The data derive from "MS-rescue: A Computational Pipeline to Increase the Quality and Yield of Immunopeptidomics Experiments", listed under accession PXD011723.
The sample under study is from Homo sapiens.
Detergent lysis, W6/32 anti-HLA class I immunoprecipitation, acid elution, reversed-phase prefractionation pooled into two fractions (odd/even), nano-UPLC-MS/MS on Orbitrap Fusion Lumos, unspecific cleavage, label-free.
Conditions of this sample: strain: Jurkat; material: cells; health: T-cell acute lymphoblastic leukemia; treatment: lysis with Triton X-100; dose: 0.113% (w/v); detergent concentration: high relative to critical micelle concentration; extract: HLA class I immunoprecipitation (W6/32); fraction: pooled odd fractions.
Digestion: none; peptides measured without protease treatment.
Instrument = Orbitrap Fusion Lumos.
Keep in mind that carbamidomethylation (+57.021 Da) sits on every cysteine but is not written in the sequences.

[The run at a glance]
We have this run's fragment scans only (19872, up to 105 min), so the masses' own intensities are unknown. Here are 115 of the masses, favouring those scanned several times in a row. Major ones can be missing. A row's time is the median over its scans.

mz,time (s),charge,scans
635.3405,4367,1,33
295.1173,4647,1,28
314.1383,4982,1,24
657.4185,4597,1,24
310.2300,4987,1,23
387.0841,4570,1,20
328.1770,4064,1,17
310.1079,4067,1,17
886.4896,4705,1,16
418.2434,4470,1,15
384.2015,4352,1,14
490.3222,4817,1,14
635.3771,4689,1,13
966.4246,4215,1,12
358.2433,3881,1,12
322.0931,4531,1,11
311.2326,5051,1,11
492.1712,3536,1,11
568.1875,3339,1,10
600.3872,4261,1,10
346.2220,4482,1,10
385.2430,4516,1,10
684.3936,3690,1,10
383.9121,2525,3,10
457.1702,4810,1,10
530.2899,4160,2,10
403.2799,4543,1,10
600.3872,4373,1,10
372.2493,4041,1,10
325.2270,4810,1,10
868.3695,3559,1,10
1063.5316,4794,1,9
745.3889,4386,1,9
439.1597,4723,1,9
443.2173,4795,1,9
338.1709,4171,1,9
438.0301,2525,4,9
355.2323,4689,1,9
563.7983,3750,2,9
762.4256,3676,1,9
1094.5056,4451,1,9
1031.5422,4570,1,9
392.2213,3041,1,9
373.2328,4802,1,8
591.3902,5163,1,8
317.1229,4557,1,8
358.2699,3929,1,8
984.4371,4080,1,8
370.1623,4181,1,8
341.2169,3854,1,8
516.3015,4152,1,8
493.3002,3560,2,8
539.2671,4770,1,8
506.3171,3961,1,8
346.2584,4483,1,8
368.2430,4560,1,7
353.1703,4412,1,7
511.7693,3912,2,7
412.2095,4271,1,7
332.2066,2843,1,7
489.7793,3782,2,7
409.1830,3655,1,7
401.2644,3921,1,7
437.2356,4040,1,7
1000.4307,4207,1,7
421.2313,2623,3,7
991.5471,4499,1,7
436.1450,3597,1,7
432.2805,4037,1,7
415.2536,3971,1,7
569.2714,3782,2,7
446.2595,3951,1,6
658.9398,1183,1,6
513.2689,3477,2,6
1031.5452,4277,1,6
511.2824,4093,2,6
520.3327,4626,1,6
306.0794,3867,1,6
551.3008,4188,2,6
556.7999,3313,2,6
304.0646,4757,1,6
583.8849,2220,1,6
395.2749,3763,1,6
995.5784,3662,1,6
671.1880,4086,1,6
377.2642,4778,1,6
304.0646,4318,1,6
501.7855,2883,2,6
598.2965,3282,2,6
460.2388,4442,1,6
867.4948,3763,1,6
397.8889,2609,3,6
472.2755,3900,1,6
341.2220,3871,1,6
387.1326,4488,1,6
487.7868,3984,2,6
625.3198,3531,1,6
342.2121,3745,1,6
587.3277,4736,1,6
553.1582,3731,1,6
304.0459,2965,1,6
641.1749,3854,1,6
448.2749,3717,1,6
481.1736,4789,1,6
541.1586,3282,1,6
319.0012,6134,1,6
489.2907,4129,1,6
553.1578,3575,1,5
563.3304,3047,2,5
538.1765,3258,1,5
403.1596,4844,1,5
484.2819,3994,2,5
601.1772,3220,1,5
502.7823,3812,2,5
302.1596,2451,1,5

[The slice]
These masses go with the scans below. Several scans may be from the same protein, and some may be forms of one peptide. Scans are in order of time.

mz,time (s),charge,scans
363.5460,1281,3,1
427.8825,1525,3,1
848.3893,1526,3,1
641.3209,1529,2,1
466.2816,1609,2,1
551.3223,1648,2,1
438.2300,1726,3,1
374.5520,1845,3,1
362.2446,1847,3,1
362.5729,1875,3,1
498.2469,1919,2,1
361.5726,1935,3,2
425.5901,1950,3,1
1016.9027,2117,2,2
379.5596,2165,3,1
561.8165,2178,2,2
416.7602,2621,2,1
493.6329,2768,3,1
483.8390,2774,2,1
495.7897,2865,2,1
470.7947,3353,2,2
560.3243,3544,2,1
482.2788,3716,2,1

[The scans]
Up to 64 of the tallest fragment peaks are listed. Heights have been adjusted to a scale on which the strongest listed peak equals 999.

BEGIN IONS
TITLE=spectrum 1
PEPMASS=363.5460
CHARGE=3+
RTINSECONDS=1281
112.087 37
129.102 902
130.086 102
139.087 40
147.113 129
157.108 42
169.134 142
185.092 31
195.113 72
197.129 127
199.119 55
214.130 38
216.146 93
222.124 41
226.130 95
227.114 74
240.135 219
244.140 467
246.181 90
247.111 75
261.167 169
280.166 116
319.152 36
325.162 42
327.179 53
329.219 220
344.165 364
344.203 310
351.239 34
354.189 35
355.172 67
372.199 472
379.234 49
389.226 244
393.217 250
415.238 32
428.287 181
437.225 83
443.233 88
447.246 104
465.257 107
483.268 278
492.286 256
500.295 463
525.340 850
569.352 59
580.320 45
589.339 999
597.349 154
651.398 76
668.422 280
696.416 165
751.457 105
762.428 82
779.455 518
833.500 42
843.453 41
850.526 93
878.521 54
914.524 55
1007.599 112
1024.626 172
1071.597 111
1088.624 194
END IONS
Likeliest peptide: RSQKPVM(ox)VK
Estimated confidence: almost certain
Protein: Large ribosomal subunit protein eL28 (RPL28, P46779)
Ion assignments:
y1: 147.113
y2: 246.181
y3: 393.217
y4: 492.286
y5: 589.339
b2: 244.140
b3: 372.199
b4: 500.295
b5: 597.349
b6: 696.416
b7: 843.453
y1-18: 129.102
y1-17: 130.086
y3-64: 329.219
y4-64: 428.287
y5-64: 525.340
b2-18: 226.130
b2-17: 227.114
b3-18: 354.189
b3-17: 355.172
b4-17: 483.268
b5-17: 580.320
b7-64: 779.455
b8-64: 878.521
a2: 216.146
a3: 344.203
a5: 569.352
a6: 668.422
precursor: 1088.624
internal-PV-28: 169.134
internal-PV: 197.129
internal-VM(ox): 247.111
internal-PVM(ox): 344.165
internal-PVM(ox)V: 443.233
immonium R-17: 112.087

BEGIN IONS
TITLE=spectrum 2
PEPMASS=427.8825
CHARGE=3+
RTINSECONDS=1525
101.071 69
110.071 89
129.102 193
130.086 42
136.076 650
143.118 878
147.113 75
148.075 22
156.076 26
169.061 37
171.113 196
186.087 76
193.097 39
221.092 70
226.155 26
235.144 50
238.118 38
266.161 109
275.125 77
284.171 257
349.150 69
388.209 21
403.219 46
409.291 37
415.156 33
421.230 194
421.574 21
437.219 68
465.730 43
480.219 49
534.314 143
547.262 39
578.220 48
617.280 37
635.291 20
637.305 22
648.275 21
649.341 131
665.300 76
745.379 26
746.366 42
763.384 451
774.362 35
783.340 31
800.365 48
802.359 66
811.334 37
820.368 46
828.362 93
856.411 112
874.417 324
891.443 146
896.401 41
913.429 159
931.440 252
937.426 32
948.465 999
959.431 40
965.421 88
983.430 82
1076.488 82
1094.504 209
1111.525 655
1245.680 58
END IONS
Likeliest peptide: AVYGQNDIHHK
Estimated confidence: almost certain
Protein: Ras GTPase-activating protein-binding protein 2 (G3BP2, Q9UN86)
Ion assignments:
y1: 147.113
y2: 284.171
y3: 421.230
y4: 534.314
y5: 649.341
y6: 763.384
y7: 891.443
y8: 948.465
y9: 1111.525
b2: 171.113
y1-18: 129.102
y1-17: 130.086
y2-18: 266.161
y3-18: 403.219
y6-18: 745.379
y7-17: 874.417
y7-18^2+: 437.219
y8-17: 931.440
y8-18^2+: 465.730
y9-17: 1094.504
y9-18^2+: 547.262
a2: 143.118
internal-GQ: 186.087
internal-YG-28: 193.097
internal-YG: 221.092
internal-HH: 275.125
internal-YGQ: 349.150
internal-IHH: 388.209
internal-GQND: 415.156
internal-NDIH: 480.219
immonium Q: 101.071
immonium H: 110.071
immonium Y: 136.076

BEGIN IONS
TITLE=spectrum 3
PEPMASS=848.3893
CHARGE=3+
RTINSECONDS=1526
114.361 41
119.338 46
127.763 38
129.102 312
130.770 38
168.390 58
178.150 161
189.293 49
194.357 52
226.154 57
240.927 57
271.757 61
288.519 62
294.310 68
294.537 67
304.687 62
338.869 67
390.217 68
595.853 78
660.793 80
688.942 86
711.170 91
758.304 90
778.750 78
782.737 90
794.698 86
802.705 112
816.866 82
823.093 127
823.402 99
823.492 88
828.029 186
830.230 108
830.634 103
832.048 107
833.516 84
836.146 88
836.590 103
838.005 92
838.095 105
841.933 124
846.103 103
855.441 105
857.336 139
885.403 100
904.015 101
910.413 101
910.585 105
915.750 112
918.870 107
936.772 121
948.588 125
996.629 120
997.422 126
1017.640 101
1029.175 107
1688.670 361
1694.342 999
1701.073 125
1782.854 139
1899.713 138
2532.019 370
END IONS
Likeliest peptide: none found

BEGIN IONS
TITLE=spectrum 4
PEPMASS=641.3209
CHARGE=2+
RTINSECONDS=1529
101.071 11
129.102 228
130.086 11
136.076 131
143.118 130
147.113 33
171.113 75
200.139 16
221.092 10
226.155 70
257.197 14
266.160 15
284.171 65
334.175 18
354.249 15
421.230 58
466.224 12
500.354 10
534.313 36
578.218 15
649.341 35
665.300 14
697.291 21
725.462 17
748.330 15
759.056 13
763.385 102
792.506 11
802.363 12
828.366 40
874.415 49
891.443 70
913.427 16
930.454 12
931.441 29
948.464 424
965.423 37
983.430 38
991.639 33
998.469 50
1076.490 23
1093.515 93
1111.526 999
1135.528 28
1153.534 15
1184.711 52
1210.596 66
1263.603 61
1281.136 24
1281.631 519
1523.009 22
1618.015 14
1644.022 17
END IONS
Same neutral mass as scan 2, at another charge and at about the same time. The peaks in common include that scan's y2, y3, y4, y5, y6, y7, y8 and y9.
Likeliest peptide: AVYGQNDIHHK
Estimated confidence: almost certain
Protein: Ras GTPase-activating protein-binding protein 2 (G3BP2, Q9UN86)
Ion assignments:
y1: 147.113
y2: 284.171
y3: 421.230
y4: 534.313
y5: 649.341
y6: 763.385
y7: 891.443
y8: 948.464
y9: 1111.526
y10: 1210.596
b2: 171.113
b3: 334.175
b7: 748.330
b9: 998.469
b10: 1135.528
y1-18: 129.102
y1-17: 130.086
y2-18: 266.160
y7-17: 874.415
y8-18: 930.454
y8-17: 931.441
y8-17^2+: 466.224
y9-18: 1093.515
a2: 143.118
precursor: 1281.631
internal-YG: 221.092
immonium Q: 101.071
immonium Y: 136.076

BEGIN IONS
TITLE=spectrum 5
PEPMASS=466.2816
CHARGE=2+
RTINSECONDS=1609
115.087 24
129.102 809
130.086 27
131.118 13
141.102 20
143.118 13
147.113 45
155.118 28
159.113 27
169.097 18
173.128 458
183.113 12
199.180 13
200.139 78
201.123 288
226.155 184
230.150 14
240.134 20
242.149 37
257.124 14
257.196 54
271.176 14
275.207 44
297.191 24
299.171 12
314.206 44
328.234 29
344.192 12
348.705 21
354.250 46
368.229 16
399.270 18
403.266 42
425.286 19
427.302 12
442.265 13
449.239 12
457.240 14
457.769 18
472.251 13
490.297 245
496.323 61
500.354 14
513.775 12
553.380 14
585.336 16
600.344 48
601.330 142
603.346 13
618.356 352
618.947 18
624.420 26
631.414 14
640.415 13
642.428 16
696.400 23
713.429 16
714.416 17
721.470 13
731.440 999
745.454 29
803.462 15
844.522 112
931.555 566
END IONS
Likeliest peptide: SLLQSGAKK
Estimated confidence: almost certain
Protein: Myb-binding protein 1A (MYBBP1A, Q9BQG0)
Ion assignments:
y1: 147.113
y2: 275.207
y4: 403.266
y5: 490.297
y6: 618.356
y7: 731.440
y8: 844.522
b2: 201.123
b3: 314.206
b4: 442.265
y1-18: 129.102
y1-17: 130.086
y2-18: 257.196
y3-18: 328.234
y6-18: 600.344
y6-17: 601.330
y7-18: 713.429
y7-17: 714.416
b2-18: 183.113
a2: 173.128
precursor-17^2+: 457.769
precursor: 931.555
internal-AK: 200.139
internal-LQ: 242.149
internal-SGAK: 344.192

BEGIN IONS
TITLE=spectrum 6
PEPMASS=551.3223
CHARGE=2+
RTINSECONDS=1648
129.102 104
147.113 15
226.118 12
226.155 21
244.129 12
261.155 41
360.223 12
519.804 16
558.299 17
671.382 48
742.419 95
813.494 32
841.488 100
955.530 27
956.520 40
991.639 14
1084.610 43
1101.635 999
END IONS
Likeliest peptide: RTATQLAVNK
Estimated confidence: almost certain
Protein: T-complex protein 1 subunit eta (CCT7, Q99832)
Ion assignments:
y1: 147.113
y2: 261.155
y3: 360.223
b5: 558.299
b6: 671.382
b7: 742.419
b8: 841.488
b9: 955.530
y1-18: 129.102
y2-17: 244.129
a8: 813.494
precursor: 1101.635

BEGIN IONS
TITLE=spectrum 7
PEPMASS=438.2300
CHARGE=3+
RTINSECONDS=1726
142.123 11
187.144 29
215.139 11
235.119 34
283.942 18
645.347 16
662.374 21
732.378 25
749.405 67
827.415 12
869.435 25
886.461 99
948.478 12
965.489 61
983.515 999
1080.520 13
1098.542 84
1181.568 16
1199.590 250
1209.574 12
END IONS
Likeliest peptide: ITDPHSPSRFR
Estimated confidence: almost certain
Protein: Endothelin-converting enzyme 1 (ECE1, P42892)
Ion assignments:
y5: 662.374
y6: 749.405
y7: 886.461
y8: 983.515
y9: 1098.542
y10: 1199.590
b2: 215.139
y5-17: 645.347
y6-17: 732.378
y7-17: 869.435
a2: 187.144
internal-PH: 235.119

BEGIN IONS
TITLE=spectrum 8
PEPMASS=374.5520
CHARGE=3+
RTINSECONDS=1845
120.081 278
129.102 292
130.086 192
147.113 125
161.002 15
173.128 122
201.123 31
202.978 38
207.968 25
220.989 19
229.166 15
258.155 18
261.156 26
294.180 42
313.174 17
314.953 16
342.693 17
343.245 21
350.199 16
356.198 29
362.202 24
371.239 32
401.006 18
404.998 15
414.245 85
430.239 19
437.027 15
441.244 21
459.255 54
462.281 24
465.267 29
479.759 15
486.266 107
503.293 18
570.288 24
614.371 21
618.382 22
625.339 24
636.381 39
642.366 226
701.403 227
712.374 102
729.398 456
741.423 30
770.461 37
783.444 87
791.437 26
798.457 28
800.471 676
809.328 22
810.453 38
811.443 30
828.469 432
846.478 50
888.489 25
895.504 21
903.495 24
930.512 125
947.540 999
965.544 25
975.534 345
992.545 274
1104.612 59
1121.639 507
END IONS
Likeliest peptide: RTIDRSVFK
Estimated confidence: almost certain
Protein: Nuclear pore complex protein Nup155 (NUP155, O75694)
Ion assignments:
y1: 147.113
y2: 294.180
y5: 636.381
y8: 965.544
b2: 258.155
b3: 371.239
b4: 486.266
b5: 642.366
b6: 729.398
b7: 828.469
b8: 975.534
y1-18: 129.102
y1-17: 130.086
y7-18: 846.478
b5-17: 625.339
b5-17^2+: 313.174
b6-17: 712.374
b6-18^2+: 356.198
b7-18: 810.453
b7-17: 811.443
b8-17^2+: 479.759
a3: 343.245
a5: 614.371
a6: 701.403
a7: 800.471
a8: 947.540
precursor: 1121.639
immonium F: 120.081

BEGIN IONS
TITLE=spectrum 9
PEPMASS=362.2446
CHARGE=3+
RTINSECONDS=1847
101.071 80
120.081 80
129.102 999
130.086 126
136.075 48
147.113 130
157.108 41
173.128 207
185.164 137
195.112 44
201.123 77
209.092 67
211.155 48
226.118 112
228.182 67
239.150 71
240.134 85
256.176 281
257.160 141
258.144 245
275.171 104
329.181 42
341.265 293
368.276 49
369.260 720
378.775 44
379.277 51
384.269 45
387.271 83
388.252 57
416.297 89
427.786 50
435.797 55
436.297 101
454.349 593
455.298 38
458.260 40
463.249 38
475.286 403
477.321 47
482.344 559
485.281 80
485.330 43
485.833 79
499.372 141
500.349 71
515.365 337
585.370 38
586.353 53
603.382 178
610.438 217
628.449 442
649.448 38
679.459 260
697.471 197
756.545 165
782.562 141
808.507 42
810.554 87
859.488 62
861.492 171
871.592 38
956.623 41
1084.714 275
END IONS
Likeliest peptide: RVLLKSLQK
Estimated confidence: almost certain
Protein: Protein farnesyltransferase/geranylgeranyltransferase type-1 subunit alpha (FNTA, P49354)
Ion assignments:
y1: 147.113
y2: 275.171
y3: 388.252
y4: 475.286
y5: 603.382
b2: 256.176
b3: 369.260
b4: 482.344
b5: 610.438
b6: 697.471
b7: 810.554
y1-18: 129.102
y1-17: 130.086
y2-18: 257.160
y2-17: 258.144
y4-17: 458.260
y5-18: 585.370
y5-17: 586.353
b2-17: 239.150
b2-17^2+: 120.081
b6-18: 679.459
a2: 228.182
a3: 341.265
a4: 454.349
a7: 782.562
precursor: 1084.714
internal-SL-28: 173.128
internal-SL: 201.123
internal-SLQ: 329.181
immonium Q: 101.071

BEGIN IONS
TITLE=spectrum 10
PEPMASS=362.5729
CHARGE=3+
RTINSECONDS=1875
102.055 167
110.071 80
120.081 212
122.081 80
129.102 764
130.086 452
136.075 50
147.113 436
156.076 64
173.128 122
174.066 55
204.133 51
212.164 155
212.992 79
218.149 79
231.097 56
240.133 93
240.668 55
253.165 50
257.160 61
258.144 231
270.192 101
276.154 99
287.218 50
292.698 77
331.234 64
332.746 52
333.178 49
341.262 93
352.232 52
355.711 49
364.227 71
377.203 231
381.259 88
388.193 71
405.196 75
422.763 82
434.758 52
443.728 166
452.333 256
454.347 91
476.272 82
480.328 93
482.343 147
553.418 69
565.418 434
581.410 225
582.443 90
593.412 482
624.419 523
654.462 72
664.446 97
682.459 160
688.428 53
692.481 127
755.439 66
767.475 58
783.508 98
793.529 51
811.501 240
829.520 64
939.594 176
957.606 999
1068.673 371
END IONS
Likeliest peptide: KLRVLVTEK
Estimated confidence: almost certain
Protein: Golgin subfamily A member 2 (GOLGA2, Q08379)
Ion assignments:
y1: 147.113
y2: 276.154
y3: 377.203
y4: 476.272
y6: 688.428
y7^2+: 422.763
y8: 957.606
b8: 939.594
y1-18: 129.102
y1-17: 130.086
y2-18: 258.144
b3-17: 381.259
b4-17: 480.328
b4-17^2+: 240.668
b5-17: 593.412
b6-17: 692.481
b7-17: 793.529
internal-LRVL: 482.343
immonium E: 102.055

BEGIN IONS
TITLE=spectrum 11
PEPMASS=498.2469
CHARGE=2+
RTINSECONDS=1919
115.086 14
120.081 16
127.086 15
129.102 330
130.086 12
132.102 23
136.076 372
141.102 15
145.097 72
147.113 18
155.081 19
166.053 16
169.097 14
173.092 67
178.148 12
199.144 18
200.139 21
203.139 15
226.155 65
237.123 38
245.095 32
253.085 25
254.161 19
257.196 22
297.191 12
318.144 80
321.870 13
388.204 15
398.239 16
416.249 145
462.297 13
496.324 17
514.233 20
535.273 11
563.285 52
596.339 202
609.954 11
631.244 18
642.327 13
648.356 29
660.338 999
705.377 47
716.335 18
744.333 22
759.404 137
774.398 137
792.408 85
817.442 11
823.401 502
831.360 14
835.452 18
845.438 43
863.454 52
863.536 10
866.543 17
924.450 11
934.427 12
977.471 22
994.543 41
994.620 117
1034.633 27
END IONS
Likeliest peptide: ATYPM(ox)PTAK
Estimated confidence: almost certain
Protein: Ankyrin repeat domain-containing protein 17 (ANKRD17, O75179)
Ion assignments:
y1: 147.113
y4: 416.249
y5: 563.285
y6: 660.338
y7: 823.401
y8: 924.450
b2: 173.092
y1-18: 129.102
y1-17: 130.086
y2-18: 200.139
y4-18: 398.239
y6-64: 596.339
y6-18: 642.327
y7-64: 759.404
b2-18: 155.081
b3-18: 318.144
a2: 145.097
internal-PM(ox): 245.095
internal-PM(ox)PTA: 514.233
immonium Y: 136.076

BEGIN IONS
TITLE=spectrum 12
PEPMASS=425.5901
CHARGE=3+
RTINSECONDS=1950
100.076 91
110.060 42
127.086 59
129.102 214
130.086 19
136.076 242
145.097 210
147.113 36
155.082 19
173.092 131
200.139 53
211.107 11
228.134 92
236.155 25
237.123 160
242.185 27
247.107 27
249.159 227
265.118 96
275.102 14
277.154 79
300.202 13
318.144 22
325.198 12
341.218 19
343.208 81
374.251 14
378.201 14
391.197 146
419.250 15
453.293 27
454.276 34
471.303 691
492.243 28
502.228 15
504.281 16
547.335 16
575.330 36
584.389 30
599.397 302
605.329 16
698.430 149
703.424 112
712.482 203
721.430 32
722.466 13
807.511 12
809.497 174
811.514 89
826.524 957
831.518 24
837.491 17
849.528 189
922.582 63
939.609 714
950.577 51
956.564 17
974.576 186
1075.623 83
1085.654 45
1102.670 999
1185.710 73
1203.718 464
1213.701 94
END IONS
Likeliest peptide: ATYINLKPARK
Estimated confidence: almost certain
Protein: CUE domain-containing protein 2 (CUEDC2, Q9H467)
Ion assignments:
y1: 147.113
y3: 374.251
y4: 471.303
y4^2+: 236.155
y5: 599.397
y5^2+: 300.202
y6: 712.482
y7: 826.524
y8: 939.609
y9: 1102.670
y10: 1203.718
b2: 173.092
y1-18: 129.102
y1-17: 130.086
y4-18: 453.293
y4-17: 454.276
y7-17: 809.497
y8-17: 922.582
y9-17: 1085.654
y10-18: 1185.710
b2-18: 155.082
b3-18: 318.144
a2: 145.097
internal-IN-28: 200.139
internal-IN: 228.134
internal-TY-28: 237.123
internal-LK: 242.185
internal-TY-18: 247.107
internal-YI-28: 249.159
internal-TY: 265.118
internal-YI: 277.154
internal-PAR: 325.198
internal-INL: 341.218
internal-TYI: 378.201
internal-YIN: 391.197
internal-TYIN: 492.243
internal-YINL: 504.281
immonium Y: 136.076

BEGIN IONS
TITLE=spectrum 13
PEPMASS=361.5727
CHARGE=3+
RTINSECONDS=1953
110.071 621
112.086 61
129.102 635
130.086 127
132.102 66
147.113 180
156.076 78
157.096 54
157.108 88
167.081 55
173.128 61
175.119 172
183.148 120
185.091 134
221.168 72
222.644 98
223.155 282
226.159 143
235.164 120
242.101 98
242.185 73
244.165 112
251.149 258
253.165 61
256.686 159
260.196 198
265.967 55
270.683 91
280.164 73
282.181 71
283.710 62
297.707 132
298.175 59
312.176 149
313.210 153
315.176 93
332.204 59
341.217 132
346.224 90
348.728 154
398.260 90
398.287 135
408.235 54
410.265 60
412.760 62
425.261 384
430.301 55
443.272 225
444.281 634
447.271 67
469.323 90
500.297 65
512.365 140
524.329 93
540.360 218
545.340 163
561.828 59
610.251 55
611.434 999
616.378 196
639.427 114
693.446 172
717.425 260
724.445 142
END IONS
Likeliest peptide: RIKAAVPSIK
Estimated confidence: almost certain
Protein: Phosphoglycerate kinase 1 (PGK1, P00558)
Ion assignments:
y1: 147.113
y2: 260.196
y4: 444.281
y4^2+: 222.644
b3: 398.287
b4: 469.323
b4^2+: 235.164
b5: 540.360
b5^2+: 270.683
b6: 639.427
y1-18: 129.102
y1-17: 130.086
y2-18: 242.185
y8-18^2+: 398.260
b2-17: 253.165
b4-18^2+: 226.159
a5: 512.365
a6: 611.434
internal-PSI-18: 280.164
internal-PSI: 298.175
immonium R-17: 112.086
Looks chimeric with: RTGKPIAVKL [z=3] - y1 132.102, b3 315.176, y4 430.301, b4 443.272, b7 724.445

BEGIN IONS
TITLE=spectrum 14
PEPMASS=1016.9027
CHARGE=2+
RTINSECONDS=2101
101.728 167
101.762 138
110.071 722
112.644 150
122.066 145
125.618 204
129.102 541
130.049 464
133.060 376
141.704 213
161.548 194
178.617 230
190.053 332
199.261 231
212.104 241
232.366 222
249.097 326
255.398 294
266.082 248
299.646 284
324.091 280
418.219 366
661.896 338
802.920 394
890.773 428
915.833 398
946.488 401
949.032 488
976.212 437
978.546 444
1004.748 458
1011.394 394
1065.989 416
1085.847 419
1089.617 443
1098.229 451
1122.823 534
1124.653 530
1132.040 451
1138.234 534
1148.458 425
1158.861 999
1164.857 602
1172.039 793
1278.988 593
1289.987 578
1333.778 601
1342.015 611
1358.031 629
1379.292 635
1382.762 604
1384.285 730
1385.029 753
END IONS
Likeliest peptide: no confident match

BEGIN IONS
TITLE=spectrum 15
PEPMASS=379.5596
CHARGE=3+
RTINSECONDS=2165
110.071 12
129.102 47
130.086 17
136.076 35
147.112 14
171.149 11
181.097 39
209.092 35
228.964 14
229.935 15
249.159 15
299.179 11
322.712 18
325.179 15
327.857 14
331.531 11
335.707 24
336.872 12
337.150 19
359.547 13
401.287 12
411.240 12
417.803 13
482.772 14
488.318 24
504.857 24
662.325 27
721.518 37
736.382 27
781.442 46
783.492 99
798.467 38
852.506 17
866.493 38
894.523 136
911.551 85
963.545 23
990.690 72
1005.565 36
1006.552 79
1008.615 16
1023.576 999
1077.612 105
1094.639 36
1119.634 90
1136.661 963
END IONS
Likeliest peptide: (pyro)-QPQRRSLRL
Estimated confidence: highly likely
Protein: Targeting protein for Xklp2 (TPX2, Q9ULW0)
Ion assignments:
y3: 401.287
y4: 488.318
y5^2+: 322.712
b2: 209.092
b3: 337.150
b5^2+: 325.179
b6: 736.382
b8: 1005.565
y6-17: 783.492
y7-17: 911.551
a2: 181.097
precursor: 1136.661

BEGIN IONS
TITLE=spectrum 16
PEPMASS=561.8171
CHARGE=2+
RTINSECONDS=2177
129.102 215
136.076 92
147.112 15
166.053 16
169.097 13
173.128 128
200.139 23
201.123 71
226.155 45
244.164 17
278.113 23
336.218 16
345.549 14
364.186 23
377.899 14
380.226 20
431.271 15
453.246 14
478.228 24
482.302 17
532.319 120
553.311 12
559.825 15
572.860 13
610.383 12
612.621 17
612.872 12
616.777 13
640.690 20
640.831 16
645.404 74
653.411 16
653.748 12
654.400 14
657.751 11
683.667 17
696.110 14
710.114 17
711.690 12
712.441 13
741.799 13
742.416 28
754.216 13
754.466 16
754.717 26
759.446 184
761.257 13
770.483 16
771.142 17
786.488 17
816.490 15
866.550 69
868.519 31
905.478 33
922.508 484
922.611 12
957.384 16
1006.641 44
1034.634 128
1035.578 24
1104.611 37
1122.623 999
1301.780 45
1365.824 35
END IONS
Likeliest peptide: SIYNLKTRE-(amid)
Estimated confidence: almost certain
Protein: Guanine nucleotide-binding protein G(I)/G(S)/G(T) subunit beta-1 (GNB1, P62873) (or a close relative)
Ion assignments:
y4: 532.319
y5: 645.404
y6: 759.446
y6^2+: 380.226
y7: 922.508
b2: 201.123
b3: 364.186
b4: 478.228
y6-17: 742.416
y7-17: 905.478
y7-17^2+: 453.246
a2: 173.128
precursor: 1122.623
immonium Y: 136.076

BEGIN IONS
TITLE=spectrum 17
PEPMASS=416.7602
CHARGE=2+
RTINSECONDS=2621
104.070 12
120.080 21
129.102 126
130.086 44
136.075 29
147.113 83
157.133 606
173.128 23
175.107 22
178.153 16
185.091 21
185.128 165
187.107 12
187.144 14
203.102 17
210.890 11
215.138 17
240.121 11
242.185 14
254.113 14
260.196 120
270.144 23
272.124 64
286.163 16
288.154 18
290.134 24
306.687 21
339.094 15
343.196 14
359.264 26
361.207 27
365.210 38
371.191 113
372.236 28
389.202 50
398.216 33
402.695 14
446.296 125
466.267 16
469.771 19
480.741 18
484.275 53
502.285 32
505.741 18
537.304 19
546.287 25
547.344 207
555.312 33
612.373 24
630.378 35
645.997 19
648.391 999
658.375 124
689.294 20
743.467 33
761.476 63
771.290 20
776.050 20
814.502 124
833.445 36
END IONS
Likeliest peptide: ALTTSVLK
Estimated confidence: almost certain
Protein: CD81 antigen (CD81, P60033)
Ion assignments:
y1: 147.113
y2: 260.196
y3: 359.264
y4: 446.296
y5: 547.344
y6: 648.391
y7: 761.476
b2: 185.128
y1-18: 129.102
y1-17: 130.086
y2-18: 242.185
y4-17^2+: 215.138
y6-18: 630.378
y7-18: 743.467
y7-18^2+: 372.236
b6-18: 555.312
a2: 157.133
internal-TT-28: 175.107
internal-TT-18: 185.091
internal-SV: 187.107
internal-TT: 203.102
internal-TSV-18: 270.144
internal-TTS-18: 272.124
internal-TSV: 288.154
internal-TTS: 290.134
internal-TTSV: 389.202

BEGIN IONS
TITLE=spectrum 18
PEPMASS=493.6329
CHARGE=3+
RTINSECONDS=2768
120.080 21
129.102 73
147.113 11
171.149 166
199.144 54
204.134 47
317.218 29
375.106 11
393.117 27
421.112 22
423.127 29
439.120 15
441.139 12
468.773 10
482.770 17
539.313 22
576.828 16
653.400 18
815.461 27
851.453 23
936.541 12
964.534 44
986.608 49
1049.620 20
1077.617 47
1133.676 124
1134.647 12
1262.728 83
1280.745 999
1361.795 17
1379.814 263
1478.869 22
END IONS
Likeliest peptide: VVFFTRNGKIIGK
Estimated confidence: almost certain
Protein: SPRY domain-containing protein 3 (SPRYD3, Q8NCJ5)
Ion assignments:
y1: 147.113
y2: 204.134
y3: 317.218
y9: 986.608
y10: 1133.676
y11: 1280.745
y12: 1379.814
b2: 199.144
y1-18: 129.102
y11-18: 1262.728
y12-18: 1361.795
a2: 171.149
immonium F: 120.080

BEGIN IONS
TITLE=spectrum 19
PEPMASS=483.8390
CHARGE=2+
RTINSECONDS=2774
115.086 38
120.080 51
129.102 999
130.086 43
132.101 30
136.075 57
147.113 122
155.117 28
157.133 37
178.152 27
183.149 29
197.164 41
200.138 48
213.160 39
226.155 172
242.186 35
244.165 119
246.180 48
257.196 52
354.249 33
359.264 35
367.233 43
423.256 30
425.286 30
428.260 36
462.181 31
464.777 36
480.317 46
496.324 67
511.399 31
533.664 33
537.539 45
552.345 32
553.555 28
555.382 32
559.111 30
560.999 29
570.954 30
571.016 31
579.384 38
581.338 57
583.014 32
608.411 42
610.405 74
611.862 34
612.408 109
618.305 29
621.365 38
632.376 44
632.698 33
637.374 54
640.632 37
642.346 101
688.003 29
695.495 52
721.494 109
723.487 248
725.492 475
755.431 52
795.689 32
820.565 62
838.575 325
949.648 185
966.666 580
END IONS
Likeliest peptide: KLLGPVLVK
Estimated confidence: almost certain
Protein: Prefoldin subunit 6 (PFDN6, O15212)
Ion assignments:
y1: 147.113
y2: 246.180
y3: 359.264
y5: 555.382
y6: 612.408
y7: 725.492
y8: 838.575
b2: 242.186
b6: 608.411
b7: 721.494
b8: 820.565
y1-18: 129.102
y1-17: 130.086
precursor: 966.666
internal-LGPV: 367.233

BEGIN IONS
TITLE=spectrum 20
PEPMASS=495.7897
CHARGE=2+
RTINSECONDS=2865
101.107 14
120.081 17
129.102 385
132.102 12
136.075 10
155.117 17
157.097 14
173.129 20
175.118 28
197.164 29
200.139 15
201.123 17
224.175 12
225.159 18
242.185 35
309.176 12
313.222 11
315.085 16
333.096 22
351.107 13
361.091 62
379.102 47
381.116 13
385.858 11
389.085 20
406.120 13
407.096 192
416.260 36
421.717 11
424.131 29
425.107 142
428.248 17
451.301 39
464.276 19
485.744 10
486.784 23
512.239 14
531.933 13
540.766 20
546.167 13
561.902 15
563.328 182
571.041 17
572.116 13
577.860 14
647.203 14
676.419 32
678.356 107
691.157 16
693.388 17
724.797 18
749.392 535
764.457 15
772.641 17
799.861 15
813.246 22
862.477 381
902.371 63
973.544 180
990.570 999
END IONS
Likeliest peptide: KLADFGLAR
Estimated confidence: more likely than not
Other contenders: KIADFGLAR - less likely
The sequence fits with Ile and with Leu.
Protein: Cyclin-dependent kinase 12 (CDK12, Q9NYV4) (or a close relative)
Ion assignments, assuming the first:
y1: 175.118
y4: 416.260
y5: 563.328
y6: 678.356
y7: 749.392
y8: 862.477
b2: 242.185
b3: 313.222
b4: 428.248
b2-18: 224.175
b2-17: 225.159
a1: 101.107
precursor-18^2+: 486.784
precursor: 990.570
immonium F: 120.081

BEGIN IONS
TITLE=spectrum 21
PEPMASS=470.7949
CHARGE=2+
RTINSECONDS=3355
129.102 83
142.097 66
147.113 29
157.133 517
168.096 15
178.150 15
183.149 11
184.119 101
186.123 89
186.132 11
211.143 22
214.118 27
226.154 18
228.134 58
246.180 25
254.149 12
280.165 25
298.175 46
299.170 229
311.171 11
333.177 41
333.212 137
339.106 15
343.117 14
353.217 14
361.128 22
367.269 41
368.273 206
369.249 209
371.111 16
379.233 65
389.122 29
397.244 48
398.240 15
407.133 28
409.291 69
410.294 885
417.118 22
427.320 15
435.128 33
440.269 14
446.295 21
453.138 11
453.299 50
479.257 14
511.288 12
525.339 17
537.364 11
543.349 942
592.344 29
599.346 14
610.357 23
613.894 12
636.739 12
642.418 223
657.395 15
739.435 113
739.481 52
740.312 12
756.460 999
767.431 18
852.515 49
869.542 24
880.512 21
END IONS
Likeliest peptide: ALNVPISVK
Estimated confidence: almost certain
Protein: Zinc finger protein 148 (ZNF148, Q9UQR1)
Ion assignments:
y1: 147.113
y2: 246.180
y3: 333.212
y4: 446.295
y5: 543.349
y6: 642.418
y7: 756.460
y8: 869.542
b3: 299.170
b4: 398.240
y1-18: 129.102
y5-18: 525.339
y7-17: 739.435
y8-17: 852.515
a2: 157.133
internal-PI-28: 183.149
internal-NV-28: 186.123
internal-PI: 211.143
internal-NV: 214.118
internal-LN: 228.134
internal-PIS-18: 280.165
internal-PIS: 298.175
internal-NVP: 311.171
internal-VPIS: 397.244

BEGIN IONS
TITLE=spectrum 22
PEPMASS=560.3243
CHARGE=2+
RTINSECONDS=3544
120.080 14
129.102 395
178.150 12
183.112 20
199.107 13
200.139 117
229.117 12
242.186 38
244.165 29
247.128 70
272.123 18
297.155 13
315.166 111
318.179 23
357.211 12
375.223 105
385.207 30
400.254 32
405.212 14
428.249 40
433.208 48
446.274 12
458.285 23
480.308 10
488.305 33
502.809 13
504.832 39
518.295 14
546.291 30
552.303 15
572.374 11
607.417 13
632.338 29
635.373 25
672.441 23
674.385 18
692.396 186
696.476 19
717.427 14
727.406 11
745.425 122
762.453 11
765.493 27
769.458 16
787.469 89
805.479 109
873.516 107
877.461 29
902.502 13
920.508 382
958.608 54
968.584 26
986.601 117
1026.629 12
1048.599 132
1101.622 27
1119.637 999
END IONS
Likeliest peptide: AKDIGFIKLD
Estimated confidence: almost certain
Protein: Small ribosomal subunit protein uS14 (RPS29, P62273)
Ion assignments:
y2: 247.128
y3: 375.223
y4: 488.305
y5: 635.373
y6: 692.396
y7: 805.479
y8: 920.508
y9: 1048.599
b2: 200.139
b3: 315.166
b4: 428.249
b6: 632.338
b7: 745.425
b8: 873.516
b9: 986.601
y2-18: 229.117
y3-18: 357.211
y6-18: 674.385
y7-18: 787.469
y8-18: 902.502
b2-17: 183.112
b3-18: 297.155
b7-18: 727.406
b9-18: 968.584
a4: 400.254
a7: 717.427
a9: 958.608
precursor: 1119.637
internal-IK: 242.186
internal-IGF: 318.179
internal-DIGF: 433.208
internal-GFIK: 446.274
immonium F: 120.080

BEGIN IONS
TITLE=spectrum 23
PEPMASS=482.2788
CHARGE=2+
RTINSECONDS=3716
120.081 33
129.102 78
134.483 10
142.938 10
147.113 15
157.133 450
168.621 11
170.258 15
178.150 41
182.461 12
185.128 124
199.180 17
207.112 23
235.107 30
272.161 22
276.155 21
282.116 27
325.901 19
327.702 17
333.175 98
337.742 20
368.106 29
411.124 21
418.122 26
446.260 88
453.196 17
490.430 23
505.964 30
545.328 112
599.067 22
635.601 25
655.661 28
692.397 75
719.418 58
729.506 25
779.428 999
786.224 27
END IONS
Likeliest peptide: AISFVLGEK
Estimated confidence: almost certain
Protein: Structural maintenance of chromosomes protein 1A (SMC1A, Q14683)
Ion assignments:
y1: 147.113
y2: 276.155
y3: 333.175
y4: 446.260
y5: 545.328
y6: 692.397
y7: 779.428
b2: 185.128
b3: 272.161
y1-18: 129.102
a2: 157.133
internal-SF-28: 207.112
internal-SF: 235.107
immonium F: 120.081

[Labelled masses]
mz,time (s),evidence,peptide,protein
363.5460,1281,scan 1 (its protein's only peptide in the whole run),RSQKPVM(ox)VK,RPL28 (rests on one peptide)
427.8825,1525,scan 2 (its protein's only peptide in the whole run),AVYGQNDIHHK,G3BP2 (rests on one peptide)
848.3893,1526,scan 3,unlabelled,-
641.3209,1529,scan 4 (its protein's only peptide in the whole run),AVYGQNDIHHK,G3BP2 (rests on one peptide)
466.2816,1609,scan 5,SLLQSGAKK,MYBBP1A
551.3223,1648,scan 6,RTATQLAVNK,CCT7
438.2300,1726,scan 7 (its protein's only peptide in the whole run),ITDPHSPSRFR,ECE1 (rests on one peptide)
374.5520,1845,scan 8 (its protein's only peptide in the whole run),RTIDRSVFK,NUP155 (rests on one peptide)
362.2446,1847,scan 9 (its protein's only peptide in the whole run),RVLLKSLQK,FNTA (rests on one peptide)
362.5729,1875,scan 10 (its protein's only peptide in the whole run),KLRVLVTEK,GOLGA2 (rests on one peptide)
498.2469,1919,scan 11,ATYPM(ox)PTAK,ANKRD17
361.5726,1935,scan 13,RIKAAVPSIK,PGK1
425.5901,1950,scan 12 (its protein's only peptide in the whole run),ATYINLKPARK,CUEDC2 (rests on one peptide)
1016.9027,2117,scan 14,unlabelled,-
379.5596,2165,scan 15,(pyro)-QPQRRSLRL,TPX2
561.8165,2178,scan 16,SIYNLKTRE-(amid),GNB1 (or a close relative)
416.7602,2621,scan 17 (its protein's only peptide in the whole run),ALTTSVLK,CD81 (rests on one peptide)
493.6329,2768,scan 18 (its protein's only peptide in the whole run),VVFFTRNGKIIGK,SPRYD3 (rests on one peptide)
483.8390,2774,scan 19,KLLGPVLVK,PFDN6
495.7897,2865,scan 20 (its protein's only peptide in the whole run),KLADFGLAR (I or L uncertain),CDK12 (or a close relative) (rests on one peptide)
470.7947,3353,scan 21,ALNVPISVK,ZNF148
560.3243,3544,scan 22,AKDIGFIKLD,RPS29
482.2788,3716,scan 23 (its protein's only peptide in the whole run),AISFVLGEK,SMC1A (rests on one peptide)